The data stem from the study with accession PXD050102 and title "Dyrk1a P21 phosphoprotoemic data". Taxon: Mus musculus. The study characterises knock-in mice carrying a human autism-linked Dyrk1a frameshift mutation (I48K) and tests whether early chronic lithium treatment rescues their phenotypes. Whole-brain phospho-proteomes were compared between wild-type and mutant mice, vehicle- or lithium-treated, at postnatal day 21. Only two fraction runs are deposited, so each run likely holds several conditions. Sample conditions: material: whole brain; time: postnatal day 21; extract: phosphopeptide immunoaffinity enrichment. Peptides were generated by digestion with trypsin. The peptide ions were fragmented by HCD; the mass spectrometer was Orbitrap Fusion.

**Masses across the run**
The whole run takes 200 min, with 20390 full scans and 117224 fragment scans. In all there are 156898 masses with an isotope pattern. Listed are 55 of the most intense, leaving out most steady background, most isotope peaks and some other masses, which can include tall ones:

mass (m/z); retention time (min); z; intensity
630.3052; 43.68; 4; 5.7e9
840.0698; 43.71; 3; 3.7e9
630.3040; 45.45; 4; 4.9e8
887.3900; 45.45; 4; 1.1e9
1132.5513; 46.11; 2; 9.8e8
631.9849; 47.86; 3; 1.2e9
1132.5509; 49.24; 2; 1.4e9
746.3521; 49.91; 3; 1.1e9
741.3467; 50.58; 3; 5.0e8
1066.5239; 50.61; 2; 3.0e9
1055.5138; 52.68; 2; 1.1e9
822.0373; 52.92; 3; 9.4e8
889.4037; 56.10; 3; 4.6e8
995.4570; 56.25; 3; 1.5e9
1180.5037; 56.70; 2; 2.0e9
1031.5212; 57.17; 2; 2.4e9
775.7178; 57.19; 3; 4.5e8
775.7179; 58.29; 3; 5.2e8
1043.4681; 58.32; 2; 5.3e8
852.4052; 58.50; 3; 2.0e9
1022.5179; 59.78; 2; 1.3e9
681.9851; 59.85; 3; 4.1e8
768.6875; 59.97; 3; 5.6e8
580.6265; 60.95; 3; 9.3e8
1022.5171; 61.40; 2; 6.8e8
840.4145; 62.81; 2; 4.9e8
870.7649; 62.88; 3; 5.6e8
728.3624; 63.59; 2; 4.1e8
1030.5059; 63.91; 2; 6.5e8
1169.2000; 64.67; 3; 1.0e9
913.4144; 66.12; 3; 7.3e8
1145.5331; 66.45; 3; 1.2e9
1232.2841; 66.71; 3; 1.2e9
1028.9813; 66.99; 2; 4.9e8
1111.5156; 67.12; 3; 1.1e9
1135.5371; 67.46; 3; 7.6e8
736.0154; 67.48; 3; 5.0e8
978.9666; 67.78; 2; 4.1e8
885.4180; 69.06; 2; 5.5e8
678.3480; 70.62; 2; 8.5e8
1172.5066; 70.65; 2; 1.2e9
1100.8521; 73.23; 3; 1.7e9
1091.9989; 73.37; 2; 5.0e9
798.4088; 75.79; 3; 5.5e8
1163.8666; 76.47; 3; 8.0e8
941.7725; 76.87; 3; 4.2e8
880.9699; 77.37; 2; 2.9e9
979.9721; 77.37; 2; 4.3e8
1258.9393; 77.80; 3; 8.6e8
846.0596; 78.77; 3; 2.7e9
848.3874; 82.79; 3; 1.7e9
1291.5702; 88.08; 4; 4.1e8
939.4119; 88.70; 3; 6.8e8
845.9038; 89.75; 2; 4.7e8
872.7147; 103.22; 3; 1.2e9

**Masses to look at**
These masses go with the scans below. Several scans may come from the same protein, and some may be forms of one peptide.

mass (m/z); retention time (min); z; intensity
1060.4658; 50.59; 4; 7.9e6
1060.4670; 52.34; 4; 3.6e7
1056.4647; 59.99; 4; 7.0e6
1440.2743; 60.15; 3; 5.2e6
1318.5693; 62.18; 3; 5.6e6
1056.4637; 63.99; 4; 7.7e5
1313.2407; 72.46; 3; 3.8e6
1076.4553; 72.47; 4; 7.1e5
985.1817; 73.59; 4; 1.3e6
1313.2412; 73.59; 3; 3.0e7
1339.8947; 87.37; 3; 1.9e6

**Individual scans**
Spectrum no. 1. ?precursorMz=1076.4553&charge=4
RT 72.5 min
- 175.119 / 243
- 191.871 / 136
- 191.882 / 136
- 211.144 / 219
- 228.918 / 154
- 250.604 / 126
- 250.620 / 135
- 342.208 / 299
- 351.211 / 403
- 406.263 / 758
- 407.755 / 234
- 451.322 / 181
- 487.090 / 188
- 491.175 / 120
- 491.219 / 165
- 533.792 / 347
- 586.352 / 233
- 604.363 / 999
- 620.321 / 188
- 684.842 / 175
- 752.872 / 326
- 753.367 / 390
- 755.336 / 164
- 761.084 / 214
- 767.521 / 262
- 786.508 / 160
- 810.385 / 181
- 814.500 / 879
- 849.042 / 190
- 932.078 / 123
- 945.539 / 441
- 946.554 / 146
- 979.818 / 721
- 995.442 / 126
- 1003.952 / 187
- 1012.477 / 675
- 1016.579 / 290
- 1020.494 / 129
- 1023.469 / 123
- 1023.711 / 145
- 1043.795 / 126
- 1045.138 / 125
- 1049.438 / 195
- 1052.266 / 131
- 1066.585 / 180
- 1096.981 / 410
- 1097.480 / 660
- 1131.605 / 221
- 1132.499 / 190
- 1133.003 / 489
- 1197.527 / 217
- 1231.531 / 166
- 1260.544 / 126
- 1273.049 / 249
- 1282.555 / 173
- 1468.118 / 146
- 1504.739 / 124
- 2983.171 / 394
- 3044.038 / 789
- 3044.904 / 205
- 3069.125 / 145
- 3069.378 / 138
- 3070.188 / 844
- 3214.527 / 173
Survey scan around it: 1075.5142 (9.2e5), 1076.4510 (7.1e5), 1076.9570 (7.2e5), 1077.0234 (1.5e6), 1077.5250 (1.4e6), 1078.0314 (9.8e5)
ID: [TMTpro]-TPTPLMANDS[Phospho]TETS[Phospho]EAGEEEEDHEGDSENK[TMTpro]ER (prob. 0.40); alternatively [TMTpro]-TPTPLMANDSTET[Phospho]S[Phospho]EAGEEEEDHEGDSENK[TMTpro]ER (prob. 0.20); alternatively [TMTpro]-TPTPLMANDST[Phospho]ETS[Phospho]EAGEEEEDHEGDSENK[TMTpro]ER (prob. 0.15)
From: Synaptic vesicle membrane protein VAT-1 homolog-like (Vat1l, Q80TB8), if the peptide is right
Ion assignments under the best match: y1 175.119, b1 406.263, y6^2+ 533.792, b3-H2O 586.352, b3 604.363, y10^2+ 752.872, y10^2+ isotope 753.367, y17^3+ 755.336, a5 786.508, y11^2+ 810.385, b5 814.500, b6 945.539, y14-NH3^2+ 995.442, y14^2+ 1003.952, b7 1016.579, y6 1066.585, y16^2+ 1096.981, y16^2+ isotope 1097.480, y17^2+ 1132.499, y17^2+ isotope 1133.003, y19-H3PO4^2+ 1231.531, y10 1504.739

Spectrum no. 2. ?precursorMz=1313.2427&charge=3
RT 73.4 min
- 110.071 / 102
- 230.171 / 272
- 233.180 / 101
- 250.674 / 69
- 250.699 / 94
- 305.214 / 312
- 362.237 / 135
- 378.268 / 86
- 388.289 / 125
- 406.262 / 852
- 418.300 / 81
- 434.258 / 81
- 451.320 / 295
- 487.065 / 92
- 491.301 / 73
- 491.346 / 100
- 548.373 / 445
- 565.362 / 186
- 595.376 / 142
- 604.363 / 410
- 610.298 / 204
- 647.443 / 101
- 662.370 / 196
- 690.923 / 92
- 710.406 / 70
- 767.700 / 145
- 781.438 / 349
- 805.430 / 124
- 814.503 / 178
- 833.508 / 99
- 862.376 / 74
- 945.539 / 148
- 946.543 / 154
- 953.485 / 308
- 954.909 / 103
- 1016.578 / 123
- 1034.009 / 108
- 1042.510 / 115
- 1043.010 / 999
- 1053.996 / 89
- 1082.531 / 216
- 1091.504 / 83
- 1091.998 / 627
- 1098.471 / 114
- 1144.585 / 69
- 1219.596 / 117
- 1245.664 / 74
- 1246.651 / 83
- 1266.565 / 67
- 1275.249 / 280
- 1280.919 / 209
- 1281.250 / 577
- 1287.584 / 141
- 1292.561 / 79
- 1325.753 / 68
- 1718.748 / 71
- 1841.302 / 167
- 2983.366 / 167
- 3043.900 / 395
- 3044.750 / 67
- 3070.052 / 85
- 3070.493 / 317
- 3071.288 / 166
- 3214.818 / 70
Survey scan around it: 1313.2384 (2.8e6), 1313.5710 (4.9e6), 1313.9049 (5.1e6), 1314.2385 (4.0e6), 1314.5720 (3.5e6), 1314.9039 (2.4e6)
ID: [TMTpro]-TPTPLMANDS[Phospho]TETSEAGEEEEDHEGDSENK[TMTpro] (prob. 0.40); alternatively [TMTpro]-TPTPLMANDSTETS[Phospho]EAGEEEEDHEGDSENK[TMTpro] (prob. 0.20); alternatively [TMTpro]-TPTPLMANDST[Phospho]ETSEAGEEEEDHEGDSENK[TMTpro] (prob. 0.15); alternatively [TMTpro]-TPTPLMANDSTET[Phospho]SEAGEEEEDHEGDSENK[TMTpro] (prob. 0.10)
From: Synaptic vesicle membrane protein VAT-1 homolog-like (Vat1l, Q80TB8)
Ion assignments under the best match: immonium H 110.071, intact tag 305.214, a1 378.268, b1 406.262, y1 451.320, y2 565.362, b3 604.363, y8^2+ 610.298, y4 781.438, b5 814.503, b6 945.539, b6 isotope 946.543, y6 953.485, b7 1016.578, y7 1082.531, y8 1219.596

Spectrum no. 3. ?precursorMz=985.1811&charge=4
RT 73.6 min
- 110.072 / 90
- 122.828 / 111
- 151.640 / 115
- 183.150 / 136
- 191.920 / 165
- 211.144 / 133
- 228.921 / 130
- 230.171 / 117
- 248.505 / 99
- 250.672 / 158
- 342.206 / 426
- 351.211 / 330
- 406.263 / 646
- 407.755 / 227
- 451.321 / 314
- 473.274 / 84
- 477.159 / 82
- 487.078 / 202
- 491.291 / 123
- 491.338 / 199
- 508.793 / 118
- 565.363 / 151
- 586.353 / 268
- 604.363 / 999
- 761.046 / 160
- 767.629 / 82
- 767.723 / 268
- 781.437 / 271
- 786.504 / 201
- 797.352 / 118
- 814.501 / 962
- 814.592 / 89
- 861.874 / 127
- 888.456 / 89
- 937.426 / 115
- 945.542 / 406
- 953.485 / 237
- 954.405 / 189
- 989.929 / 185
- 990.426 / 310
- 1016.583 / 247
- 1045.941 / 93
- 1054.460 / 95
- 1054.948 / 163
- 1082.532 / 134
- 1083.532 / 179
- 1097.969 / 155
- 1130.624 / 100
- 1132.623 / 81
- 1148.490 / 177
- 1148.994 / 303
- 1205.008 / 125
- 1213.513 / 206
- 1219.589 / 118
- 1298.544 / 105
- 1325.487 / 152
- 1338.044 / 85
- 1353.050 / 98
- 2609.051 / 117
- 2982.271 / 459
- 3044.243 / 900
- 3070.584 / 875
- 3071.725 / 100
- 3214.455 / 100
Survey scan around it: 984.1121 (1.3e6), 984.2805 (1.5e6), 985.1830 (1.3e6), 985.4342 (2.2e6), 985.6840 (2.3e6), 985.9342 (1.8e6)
ID: [TMTpro]-TPTPLMANDS[Phospho]TETSEAGEEEEDHEGDSENK[TMTpro] (prob. 0.75); alternatively [TMTpro]-TPTPLMANDST[Phospho]ETSEAGEEEEDHEGDSENK[TMTpro] (prob. 0.20)
From: Synaptic vesicle membrane protein VAT-1 homolog-like (Vat1l, Q80TB8)
Ion assignments under the best match: immonium H 110.072, internal PL-CO 183.150, internal PL 211.144, b1 406.263, y1 451.321, y2 565.363, b3-H2O 586.353, b3 604.363, y4 781.437, a5 786.504, b5 814.501, b6 945.542, y6 953.485, y14^2+ 954.405, y15^2+ 989.929, y15^2+ isotope 990.426, b7 1016.583, y16-NH3^2+ 1045.941, y16^2+ 1054.460, y7 1082.532, y7 isotope 1083.532, y17^2+ 1097.969, b8 1130.624, y18^2+ 1148.490, y18^2+ isotope 1148.994, y8 1219.589

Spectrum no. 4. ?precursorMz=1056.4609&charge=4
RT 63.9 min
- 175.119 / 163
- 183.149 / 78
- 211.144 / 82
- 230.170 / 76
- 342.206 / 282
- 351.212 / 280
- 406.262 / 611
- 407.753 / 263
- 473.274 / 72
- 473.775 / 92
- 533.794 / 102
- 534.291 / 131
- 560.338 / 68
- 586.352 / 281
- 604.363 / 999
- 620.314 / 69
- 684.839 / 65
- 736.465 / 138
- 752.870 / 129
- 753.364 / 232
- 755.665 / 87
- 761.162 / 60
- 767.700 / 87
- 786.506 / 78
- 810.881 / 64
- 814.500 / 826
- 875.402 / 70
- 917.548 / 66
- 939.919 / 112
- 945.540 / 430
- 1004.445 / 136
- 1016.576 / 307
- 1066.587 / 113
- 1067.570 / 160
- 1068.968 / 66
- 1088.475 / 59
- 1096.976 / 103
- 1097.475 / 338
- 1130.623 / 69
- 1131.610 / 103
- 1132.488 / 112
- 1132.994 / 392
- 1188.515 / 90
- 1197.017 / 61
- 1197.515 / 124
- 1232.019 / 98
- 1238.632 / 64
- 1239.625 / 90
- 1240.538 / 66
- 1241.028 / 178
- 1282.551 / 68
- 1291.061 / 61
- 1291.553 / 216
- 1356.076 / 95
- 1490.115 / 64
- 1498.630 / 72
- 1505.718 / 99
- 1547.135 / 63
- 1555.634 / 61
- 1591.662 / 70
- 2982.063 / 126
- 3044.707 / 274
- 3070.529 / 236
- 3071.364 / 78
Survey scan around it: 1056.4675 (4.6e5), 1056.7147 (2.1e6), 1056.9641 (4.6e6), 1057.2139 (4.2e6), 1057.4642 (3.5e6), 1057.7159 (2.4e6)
ID: [TMTpro]-TPTPLMANDS[Phospho]TETSEAGEEEEDHEGDSENK[TMTpro]ER (prob. 0.70); alternatively [TMTpro]-TPTPLMANDST[Phospho]ETSEAGEEEEDHEGDSENK[TMTpro]ER (prob. 0.25)
From: Synaptic vesicle membrane protein VAT-1 homolog-like (Vat1l, Q80TB8)
Ion assignments under the best match: y1 175.119, internal PL-CO 183.149, internal PL 211.144, b1 406.262, y6^2+ 533.794, y6^2+ isotope 534.291, b3-H2O 586.352, b3 604.363, y3 736.465, y10^2+ 752.870, a5 786.506, b5 814.500, a6 917.548, b6 945.540, b7 1016.576, y6 1066.587, y16-NH3^2+ 1088.475, y16^2+ 1096.976, b8 1130.623, y17^2+ 1132.488, y18-NH3^2+ 1188.515, y18^2+ 1197.017, y18^2+ isotope 1197.515, y19-NH3^2+ 1232.019, y8 1238.632, y19^2+ 1240.538, y20-NH3^2+ 1282.551, y20^2+ 1291.061

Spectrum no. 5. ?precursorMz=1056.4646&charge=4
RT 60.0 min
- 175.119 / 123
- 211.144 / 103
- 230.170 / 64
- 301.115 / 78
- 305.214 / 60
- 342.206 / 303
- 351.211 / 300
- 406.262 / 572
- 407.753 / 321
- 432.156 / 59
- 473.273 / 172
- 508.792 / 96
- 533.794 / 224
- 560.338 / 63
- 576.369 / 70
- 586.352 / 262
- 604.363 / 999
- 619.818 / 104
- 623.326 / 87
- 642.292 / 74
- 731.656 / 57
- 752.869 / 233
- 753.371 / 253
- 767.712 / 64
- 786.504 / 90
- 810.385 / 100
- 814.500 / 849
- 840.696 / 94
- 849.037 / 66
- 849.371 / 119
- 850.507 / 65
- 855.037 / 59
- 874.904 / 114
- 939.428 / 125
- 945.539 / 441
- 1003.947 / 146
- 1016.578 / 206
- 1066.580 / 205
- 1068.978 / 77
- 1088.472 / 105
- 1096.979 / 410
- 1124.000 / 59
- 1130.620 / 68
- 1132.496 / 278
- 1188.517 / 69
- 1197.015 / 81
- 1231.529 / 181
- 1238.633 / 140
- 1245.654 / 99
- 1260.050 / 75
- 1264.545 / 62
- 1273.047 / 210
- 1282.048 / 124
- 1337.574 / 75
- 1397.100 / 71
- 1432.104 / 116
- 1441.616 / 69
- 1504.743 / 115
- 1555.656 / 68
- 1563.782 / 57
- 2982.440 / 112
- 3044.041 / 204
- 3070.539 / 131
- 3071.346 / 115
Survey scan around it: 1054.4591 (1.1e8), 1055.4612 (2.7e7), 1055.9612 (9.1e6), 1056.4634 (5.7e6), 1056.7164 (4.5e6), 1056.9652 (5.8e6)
ID: [TMTpro]-TPTPLMANDSTETS[Phospho]EAGEEEEDHEGDSENK[TMTpro]ER (prob. 0.95)
From: Synaptic vesicle membrane protein VAT-1 homolog-like (Vat1l, Q80TB8)
Ion assignments: y1 175.119, internal PL 211.144, internal AND 301.115, intact tag 305.214, b1 406.262, internal MAND 432.156, y6^2+ 533.794, a3 576.369, b3-H2O 586.352, b3 604.363, y8^2+ 619.818, internal PLMAND 642.292, y16^3+ 731.656, y10^2+ 752.869, y10^2+ isotope 753.371, a5 786.504, y11^2+ 810.385, b5 814.500, y4 850.507, y12^2+ 874.904, y13^2+ 939.428, b6 945.539, y14^2+ 1003.947, b7 1016.578, y6 1066.580, y16-NH3^2+ 1088.472, y16^2+ 1096.979, b8 1130.620, y17^2+ 1132.496, y18^2+ 1197.015, y19-H3PO4^2+ 1231.529, y8 1238.633, b9 1245.654, y20-H3PO4^2+ 1282.048, y22-H3PO4^2+ 1397.100, y10 1504.743

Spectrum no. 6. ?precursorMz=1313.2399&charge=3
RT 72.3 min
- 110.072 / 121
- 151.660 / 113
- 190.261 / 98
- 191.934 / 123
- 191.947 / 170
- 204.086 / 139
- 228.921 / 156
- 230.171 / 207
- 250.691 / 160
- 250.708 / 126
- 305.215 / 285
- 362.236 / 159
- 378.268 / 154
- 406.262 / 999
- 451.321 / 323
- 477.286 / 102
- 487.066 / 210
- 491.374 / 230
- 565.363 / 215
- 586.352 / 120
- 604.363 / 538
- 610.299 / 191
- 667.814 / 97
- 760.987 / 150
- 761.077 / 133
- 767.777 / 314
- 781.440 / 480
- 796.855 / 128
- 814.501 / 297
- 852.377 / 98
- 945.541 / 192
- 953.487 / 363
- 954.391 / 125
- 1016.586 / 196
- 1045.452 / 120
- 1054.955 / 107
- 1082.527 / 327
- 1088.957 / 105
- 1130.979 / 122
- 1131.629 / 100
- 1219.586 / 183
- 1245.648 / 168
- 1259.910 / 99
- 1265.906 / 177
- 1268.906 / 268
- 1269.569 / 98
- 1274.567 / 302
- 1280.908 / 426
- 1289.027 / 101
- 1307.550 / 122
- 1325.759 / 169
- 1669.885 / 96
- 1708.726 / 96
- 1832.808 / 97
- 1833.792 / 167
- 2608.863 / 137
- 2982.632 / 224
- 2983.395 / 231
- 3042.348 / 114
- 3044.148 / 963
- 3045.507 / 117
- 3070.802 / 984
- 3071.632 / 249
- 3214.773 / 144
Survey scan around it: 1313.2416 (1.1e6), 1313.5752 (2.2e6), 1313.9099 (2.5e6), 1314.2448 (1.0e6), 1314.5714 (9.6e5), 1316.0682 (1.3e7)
Against scan 5, the neutral mass is about 285.13 Da lighter. Recurring here: scan 5's b1, b3, b5, b6, b7 and b9. Moved by the same mass, divided by the ion's charge: scan 5's y4 to 565.363 (y2 here), y6 to 781.440 (y4 here), y8 to 953.487 (y6 here), y10 to 1219.586 (y8 here), y10^2+ to 610.299 (y8^2+ here).
ID: [TMTpro]-TPTPLMANDSTETS[Phospho]EAGEEEEDHEGDSENK[TMTpro] (prob. 0.80); alternatively [TMTpro]-TPTPLMANDS[Phospho]TETSEAGEEEEDHEGDSENK[TMTpro] (prob. 0.10); alternatively [TMTpro]-TPTPLMANDST[Phospho]ETSEAGEEEEDHEGDSENK[TMTpro] (prob. 0.05)
From: Synaptic vesicle membrane protein VAT-1 homolog-like (Vat1l, Q80TB8)
Ion assignments under the best match: immonium H 110.072, intact tag 305.215, a1 378.268, b1 406.262, y1 451.321, y2 565.363, b3-H2O 586.352, b3 604.363, y8^2+ 610.299, y9^2+ 667.814, y4 781.440, y11^2+ 796.855, b5 814.501, y12-H2O^2+ 852.377, b6 945.541, y6 953.487, b7 1016.586, y16-H2O^2+ 1045.452, y7 1082.527, y17-H3PO4^2+ 1088.957, y8 1219.586, b9 1245.648

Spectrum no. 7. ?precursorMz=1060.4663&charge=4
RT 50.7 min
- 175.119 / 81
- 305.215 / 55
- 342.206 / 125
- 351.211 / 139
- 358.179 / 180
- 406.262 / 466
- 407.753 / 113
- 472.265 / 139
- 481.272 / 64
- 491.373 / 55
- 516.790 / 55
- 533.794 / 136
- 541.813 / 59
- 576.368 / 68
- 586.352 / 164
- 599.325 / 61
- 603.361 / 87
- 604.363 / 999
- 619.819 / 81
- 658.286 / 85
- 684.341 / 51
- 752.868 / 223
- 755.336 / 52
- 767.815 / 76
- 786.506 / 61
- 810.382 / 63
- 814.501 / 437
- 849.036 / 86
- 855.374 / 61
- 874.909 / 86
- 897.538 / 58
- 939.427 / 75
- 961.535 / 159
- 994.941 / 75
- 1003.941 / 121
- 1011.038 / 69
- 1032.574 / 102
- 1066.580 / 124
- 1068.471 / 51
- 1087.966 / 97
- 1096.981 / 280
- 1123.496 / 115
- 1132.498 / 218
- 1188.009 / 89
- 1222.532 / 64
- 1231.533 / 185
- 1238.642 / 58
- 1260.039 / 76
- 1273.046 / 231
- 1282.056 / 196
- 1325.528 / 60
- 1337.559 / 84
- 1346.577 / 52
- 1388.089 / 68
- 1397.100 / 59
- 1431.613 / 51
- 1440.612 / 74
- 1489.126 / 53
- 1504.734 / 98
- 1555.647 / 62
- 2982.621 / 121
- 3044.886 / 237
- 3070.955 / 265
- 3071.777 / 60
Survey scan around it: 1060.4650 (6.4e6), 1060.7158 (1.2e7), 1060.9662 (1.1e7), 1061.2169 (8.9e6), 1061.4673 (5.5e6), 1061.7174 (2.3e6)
Compared with scan 5, the neutral mass is about 16.01 Da heavier. Recurring here: scan 5's y10, y10^2+, y11^2+, y12^2+, y13^2+, y14^2+, y16^2+ and y17^2+. Moved by the same mass: scan 5's b6 to 961.535, b7 to 1032.574.
ID: [TMTpro]-TPTPLM[Oxidation]ANDSTETS[Phospho]EAGEEEEDHEGDSENK[TMTpro]ER (prob. 0.90); alternatively [TMTpro]-TPTPLM[Oxidation]ANDSTET[Phospho]SEAGEEEEDHEGDSENK[TMTpro]ER (prob. 0.05)
From: Synaptic vesicle membrane protein VAT-1 homolog-like (Vat1l, Q80TB8)
Ion assignments under the best match: y1 175.119, intact tag 305.215, internal PLM[Oxidation] 358.179, b1 406.262, y5-H2O^2+ 481.272, y6^2+ 533.794, a3 576.368, b3-H2O 586.352, b3 604.363, y8^2+ 619.819, internal PLM[Oxidation]AND 658.286, y9^2+ 684.341, y10^2+ 752.868, y17^3+ 755.336, a5 786.506, y11^2+ 810.382, b5 814.501, y12^2+ 874.909, b6-CH4SO 897.538, y13^2+ 939.427, b6 961.535, y14-H2O^2+ 994.941, y14^2+ 1003.941, b7 1032.574, y6 1066.580, y15^2+ 1068.471, y16-H2O^2+ 1087.966, y16^2+ 1096.981, y17-H2O^2+ 1123.496, y17^2+ 1132.498, y18-H2O^2+ 1188.009, y19-H3PO4^2+ 1231.533, y8 1238.642, y20-H3PO4^2+ 1282.056, y21-H3PO4^2+ 1346.577, y22-H3PO4^2+ 1397.100, y23-H3PO4^2+ 1440.612, y10 1504.734

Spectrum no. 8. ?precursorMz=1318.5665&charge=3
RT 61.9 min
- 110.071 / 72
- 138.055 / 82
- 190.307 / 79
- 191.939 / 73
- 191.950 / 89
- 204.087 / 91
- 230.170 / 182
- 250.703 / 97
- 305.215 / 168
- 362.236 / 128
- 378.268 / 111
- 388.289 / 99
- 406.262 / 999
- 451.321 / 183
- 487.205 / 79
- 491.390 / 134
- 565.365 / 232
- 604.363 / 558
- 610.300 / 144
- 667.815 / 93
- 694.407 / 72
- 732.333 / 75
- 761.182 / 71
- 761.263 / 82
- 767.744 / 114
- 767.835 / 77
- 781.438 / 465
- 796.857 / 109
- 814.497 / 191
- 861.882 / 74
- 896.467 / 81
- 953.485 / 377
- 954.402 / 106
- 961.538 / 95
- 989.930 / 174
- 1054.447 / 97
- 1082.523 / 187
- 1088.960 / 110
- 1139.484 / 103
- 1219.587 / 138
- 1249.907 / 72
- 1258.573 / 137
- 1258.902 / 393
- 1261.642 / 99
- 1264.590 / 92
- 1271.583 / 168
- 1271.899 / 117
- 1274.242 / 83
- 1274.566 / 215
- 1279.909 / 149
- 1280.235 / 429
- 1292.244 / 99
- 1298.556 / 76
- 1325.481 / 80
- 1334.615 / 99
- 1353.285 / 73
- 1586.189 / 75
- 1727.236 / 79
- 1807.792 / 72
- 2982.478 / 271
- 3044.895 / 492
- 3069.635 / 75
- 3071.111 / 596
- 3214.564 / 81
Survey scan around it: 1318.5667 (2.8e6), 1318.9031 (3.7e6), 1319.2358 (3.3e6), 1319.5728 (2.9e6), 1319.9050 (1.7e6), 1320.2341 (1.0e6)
Relative to scan 7, this peptide measures about 285.16 Da lighter. Shared peaks include scan 7's b1, b3, b5 and b6. Shifted by that mass, divided by the ion's charge: scan 7's y6 to 781.438 (y4 here), y8 to 953.485 (y6 here), y10 to 1219.587 (y8 here), y10^2+ to 610.300 (y8^2+ here), y11^2+ to 667.815 (y9^2+ here).
ID: [TMTpro]-TPTPLM[Oxidation]ANDSTETS[Phospho]EAGEEEEDHEGDSENK[TMTpro] (prob. 0.90); alternatively [TMTpro]-TPTPLM[Oxidation]ANDSTET[Phospho]SEAGEEEEDHEGDSENK[TMTpro] (prob. 0.05)
From: Synaptic vesicle membrane protein VAT-1 homolog-like (Vat1l, Q80TB8)
Ion assignments under the best match: immonium H 110.071, intact tag 305.215, a1 378.268, b1 406.262, y1 451.321, y2 565.365, b3 604.363, y8^2+ 610.300, y9^2+ 667.815, y3 694.407, y10^2+ 732.333, y4 781.438, y11^2+ 796.857, b5 814.497, y5 896.467, y6 953.485, y14^2+ 954.402, b6 961.538, y15^2+ 989.930, y16^2+ 1054.447, y7 1082.523, y17-H3PO4^2+ 1088.960, y18-H3PO4^2+ 1139.484, y8 1219.587, b9 1261.642, y9 1334.615

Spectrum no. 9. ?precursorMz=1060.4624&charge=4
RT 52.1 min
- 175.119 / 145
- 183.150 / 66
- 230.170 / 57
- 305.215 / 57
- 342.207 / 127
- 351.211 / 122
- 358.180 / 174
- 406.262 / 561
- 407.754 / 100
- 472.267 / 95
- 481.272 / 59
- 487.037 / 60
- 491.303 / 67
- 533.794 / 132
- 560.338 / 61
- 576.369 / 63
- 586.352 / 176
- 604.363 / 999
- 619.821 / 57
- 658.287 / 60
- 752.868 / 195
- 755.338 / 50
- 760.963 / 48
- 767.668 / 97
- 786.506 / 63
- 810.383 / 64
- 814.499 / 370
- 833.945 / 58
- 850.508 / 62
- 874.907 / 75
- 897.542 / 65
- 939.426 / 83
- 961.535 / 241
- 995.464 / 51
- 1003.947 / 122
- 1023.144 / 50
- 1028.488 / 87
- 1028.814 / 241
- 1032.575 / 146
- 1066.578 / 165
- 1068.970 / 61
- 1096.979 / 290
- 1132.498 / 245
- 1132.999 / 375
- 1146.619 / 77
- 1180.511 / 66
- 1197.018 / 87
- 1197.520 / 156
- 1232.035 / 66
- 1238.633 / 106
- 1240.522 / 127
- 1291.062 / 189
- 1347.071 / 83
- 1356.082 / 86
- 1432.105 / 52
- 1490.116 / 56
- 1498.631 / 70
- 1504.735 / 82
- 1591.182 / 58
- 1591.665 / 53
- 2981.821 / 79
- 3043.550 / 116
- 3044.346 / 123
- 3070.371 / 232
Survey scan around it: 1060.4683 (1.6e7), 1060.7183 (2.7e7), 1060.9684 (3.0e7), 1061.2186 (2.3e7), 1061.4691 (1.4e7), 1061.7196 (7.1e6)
Same precursor as scan 7. A modification may sit on another residue here, which would move the fragments between the two sites. The peaks in common include that scan's y10^2+, y11^2+, y12^2+, y13^2+, y14^2+, y16^2+, y17^2+ and y17^3+.
ID: [TMTpro]-TPTPLM[Oxidation]ANDS[Phospho]TETSEAGEEEEDHEGDSENK[TMTpro]ER (prob. 0.70); alternatively [TMTpro]-TPTPLM[Oxidation]ANDST[Phospho]ETSEAGEEEEDHEGDSENK[TMTpro]ER (prob. 0.20)
From: Synaptic vesicle membrane protein VAT-1 homolog-like (Vat1l, Q80TB8)
Ion assignments under the best match: y1 175.119, intact tag 305.215, internal PLM[Oxidation] 358.180, b1 406.262, y5-H2O^2+ 481.272, y6^2+ 533.794, a3 576.369, b3-H2O 586.352, b3 604.363, y8^2+ 619.821, internal PLM[Oxidation]AND 658.287, y10^2+ 752.868, y17^3+ 755.338, a5 786.506, y11^2+ 810.383, b5 814.499, y4 850.508, y12^2+ 874.907, b6-CH4SO 897.542, y13^2+ 939.426, b6 961.535, y14^2+ 1003.947, b7 1032.575, y6 1066.578, y16^2+ 1096.979, y17^2+ 1132.498, y17^2+ isotope 1132.999, b8 1146.619, y18^2+ 1197.018, y18^2+ isotope 1197.520, y8 1238.633, y20^2+ 1291.062, y21-NH3^2+ 1347.071, y10 1504.735

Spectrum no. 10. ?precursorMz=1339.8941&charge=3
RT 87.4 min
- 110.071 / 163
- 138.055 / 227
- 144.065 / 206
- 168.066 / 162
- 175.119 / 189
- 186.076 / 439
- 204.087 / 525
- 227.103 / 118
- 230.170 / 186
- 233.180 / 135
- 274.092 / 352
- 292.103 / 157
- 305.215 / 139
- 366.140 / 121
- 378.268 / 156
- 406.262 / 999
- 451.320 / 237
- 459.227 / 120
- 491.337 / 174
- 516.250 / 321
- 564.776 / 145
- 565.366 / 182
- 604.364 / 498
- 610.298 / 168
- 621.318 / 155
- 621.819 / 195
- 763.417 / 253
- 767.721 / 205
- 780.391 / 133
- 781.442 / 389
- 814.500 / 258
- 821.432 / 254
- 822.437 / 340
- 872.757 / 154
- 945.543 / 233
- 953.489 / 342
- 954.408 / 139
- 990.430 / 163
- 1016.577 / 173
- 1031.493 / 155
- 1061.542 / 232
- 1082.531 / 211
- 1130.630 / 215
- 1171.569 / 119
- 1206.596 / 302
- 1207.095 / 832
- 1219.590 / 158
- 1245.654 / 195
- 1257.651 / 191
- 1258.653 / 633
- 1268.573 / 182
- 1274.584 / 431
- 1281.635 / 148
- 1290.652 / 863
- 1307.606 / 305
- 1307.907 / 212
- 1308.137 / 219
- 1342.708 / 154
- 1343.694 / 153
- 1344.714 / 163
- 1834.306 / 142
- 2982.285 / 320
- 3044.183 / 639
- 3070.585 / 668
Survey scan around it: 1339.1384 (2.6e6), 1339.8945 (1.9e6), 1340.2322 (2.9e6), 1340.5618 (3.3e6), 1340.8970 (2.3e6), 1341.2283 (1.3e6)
ID: [TMTpro]-TPTPLMANDS[Phospho]TETS[Phospho]EAGEEEEDHEGDSENK[TMTpro] (prob. 0.25); alternatively [TMTpro]-TPTPLMANDST[Phospho]ETS[Phospho]EAGEEEEDHEGDSENK[TMTpro] (prob. 0.15); alternatively [TMTpro]-TPTPLMANDS[Phospho]T[Phospho]ETSEAGEEEEDHEGDSENK[TMTpro] (prob. 0.15); alternatively [TMTpro]-TPTPLMANDS[Phospho]TET[Phospho]SEAGEEEEDHEGDSENK[TMTpro] (prob. 0.15)
From: Synaptic vesicle membrane protein VAT-1 homolog-like (Vat1l, Q80TB8), if the peptide is right
Ion assignments under the best match: immonium H 110.071, intact tag 305.215, a1 378.268, b1 406.262, y1 451.320, y2 565.366, b3 604.364, y8^2+ 610.298, y4 781.442, b5 814.500, b6 945.543, y6 953.489, y14^2+ 954.408, b7 1016.577, y7 1082.531, b8 1130.630, y8 1219.590, b9 1245.654

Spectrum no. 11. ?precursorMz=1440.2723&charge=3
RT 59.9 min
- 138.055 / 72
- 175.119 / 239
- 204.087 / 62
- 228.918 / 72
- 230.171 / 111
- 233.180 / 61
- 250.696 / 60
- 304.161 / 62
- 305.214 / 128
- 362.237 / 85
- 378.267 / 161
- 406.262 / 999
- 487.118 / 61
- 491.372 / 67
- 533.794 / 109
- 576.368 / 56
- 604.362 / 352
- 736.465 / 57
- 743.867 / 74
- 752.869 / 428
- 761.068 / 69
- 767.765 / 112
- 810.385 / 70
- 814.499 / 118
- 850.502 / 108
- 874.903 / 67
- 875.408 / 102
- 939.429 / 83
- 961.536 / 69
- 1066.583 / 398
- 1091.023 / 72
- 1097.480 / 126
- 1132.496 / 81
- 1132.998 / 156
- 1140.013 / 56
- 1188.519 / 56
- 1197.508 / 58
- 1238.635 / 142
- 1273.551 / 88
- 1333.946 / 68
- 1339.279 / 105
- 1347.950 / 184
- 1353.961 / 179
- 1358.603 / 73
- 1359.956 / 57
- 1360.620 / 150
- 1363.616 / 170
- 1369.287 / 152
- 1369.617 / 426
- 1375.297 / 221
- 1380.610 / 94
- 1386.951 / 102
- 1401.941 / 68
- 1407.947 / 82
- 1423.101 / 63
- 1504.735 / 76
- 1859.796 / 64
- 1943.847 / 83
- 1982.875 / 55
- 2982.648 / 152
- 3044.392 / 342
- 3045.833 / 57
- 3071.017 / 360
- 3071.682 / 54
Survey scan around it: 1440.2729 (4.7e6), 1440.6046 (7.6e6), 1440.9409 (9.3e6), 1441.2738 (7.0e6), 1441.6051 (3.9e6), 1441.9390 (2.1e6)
ID: [TMTpro]-TPTPLM[Oxidation]ANDS[Phospho]TETS[Phospho]EAGEEEEDHEGDSENK[TMTpro]ER (prob. 0.35); alternatively [TMTpro]-TPTPLM[Oxidation]ANDS[Phospho]T[Phospho]ETSEAGEEEEDHEGDSENK[TMTpro]ER (prob. 0.20); alternatively [TMTpro]-TPTPLM[Oxidation]ANDS[Phospho]TET[Phospho]SEAGEEEEDHEGDSENK[TMTpro]ER (prob. 0.20); alternatively [TMTpro]-TPTPLM[Oxidation]ANDST[Phospho]ETS[Phospho]EAGEEEEDHEGDSENK[TMTpro]ER (prob. 0.05)
From: Synaptic vesicle membrane protein VAT-1 homolog-like (Vat1l, Q80TB8), if the peptide is right
Ion assignments under the best match: y1 175.119, y2 304.161, intact tag 305.214, a1 378.267, b1 406.262, y6^2+ 533.794, a3 576.368, b3 604.362, y3 736.465, y10-H2O^2+ 743.867, y10^2+ 752.869, y11^2+ 810.385, b5 814.499, y4 850.502, y12^2+ 874.903, y12^2+ isotope 875.408, y13^2+ 939.429, b6 961.536, y6 1066.583, y17^2+ 1132.496, y17^2+ isotope 1132.998, y8 1238.635, y10 1504.735

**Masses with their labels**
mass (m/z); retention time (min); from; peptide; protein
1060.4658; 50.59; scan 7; [TMTpro]-TPTPLM[Oxidation]ANDSTETS[Phospho]EAGEEEEDHEGDSENK[TMTpro]ER (site uncertain); Vat1l
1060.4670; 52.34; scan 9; [TMTpro]-TPTPLM[Oxidation]ANDS[Phospho]TETSEAGEEEEDHEGDSENK[TMTpro]ER (site uncertain); Vat1l
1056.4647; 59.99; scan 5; [TMTpro]-TPTPLMANDSTETS[Phospho]EAGEEEEDHEGDSENK[TMTpro]ER; Vat1l
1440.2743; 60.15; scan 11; [TMTpro]-TPTPLM[Oxidation]ANDS[Phospho]TETS[Phospho]EAGEEEEDHEGDSENK[TMTpro]ER (only a guess); Vat1l, if the peptide is right
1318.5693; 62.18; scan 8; [TMTpro]-TPTPLM[Oxidation]ANDSTETS[Phospho]EAGEEEEDHEGDSENK[TMTpro] (site uncertain); Vat1l
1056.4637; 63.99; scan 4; [TMTpro]-TPTPLMANDS[Phospho]TETSEAGEEEEDHEGDSENK[TMTpro]ER (site uncertain); Vat1l
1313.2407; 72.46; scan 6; [TMTpro]-TPTPLMANDSTETS[Phospho]EAGEEEEDHEGDSENK[TMTpro] (site uncertain); Vat1l
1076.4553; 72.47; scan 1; [TMTpro]-TPTPLMANDS[Phospho]TETS[Phospho]EAGEEEEDHEGDSENK[TMTpro]ER (only a guess); Vat1l, if the peptide is right
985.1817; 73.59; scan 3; [TMTpro]-TPTPLMANDS[Phospho]TETSEAGEEEEDHEGDSENK[TMTpro] (site uncertain); Vat1l
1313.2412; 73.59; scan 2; [TMTpro]-TPTPLMANDS[Phospho]TETSEAGEEEEDHEGDSENK[TMTpro] (site uncertain); Vat1l
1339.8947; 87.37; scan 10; [TMTpro]-TPTPLMANDS[Phospho]TETS[Phospho]EAGEEEEDHEGDSENK[TMTpro] (only a guess); Vat1l, if the peptide is right

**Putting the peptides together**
- Scans 2, 3, 4, 5, 6, 7, 8 and 9: 2 peptides of Synaptic vesicle membrane protein VAT-1 homolog-like (Vat1l, Q80TB8). These scans cover residues 381-412 of its 417 residues. Scans 1, 10 and 11 may belong here too.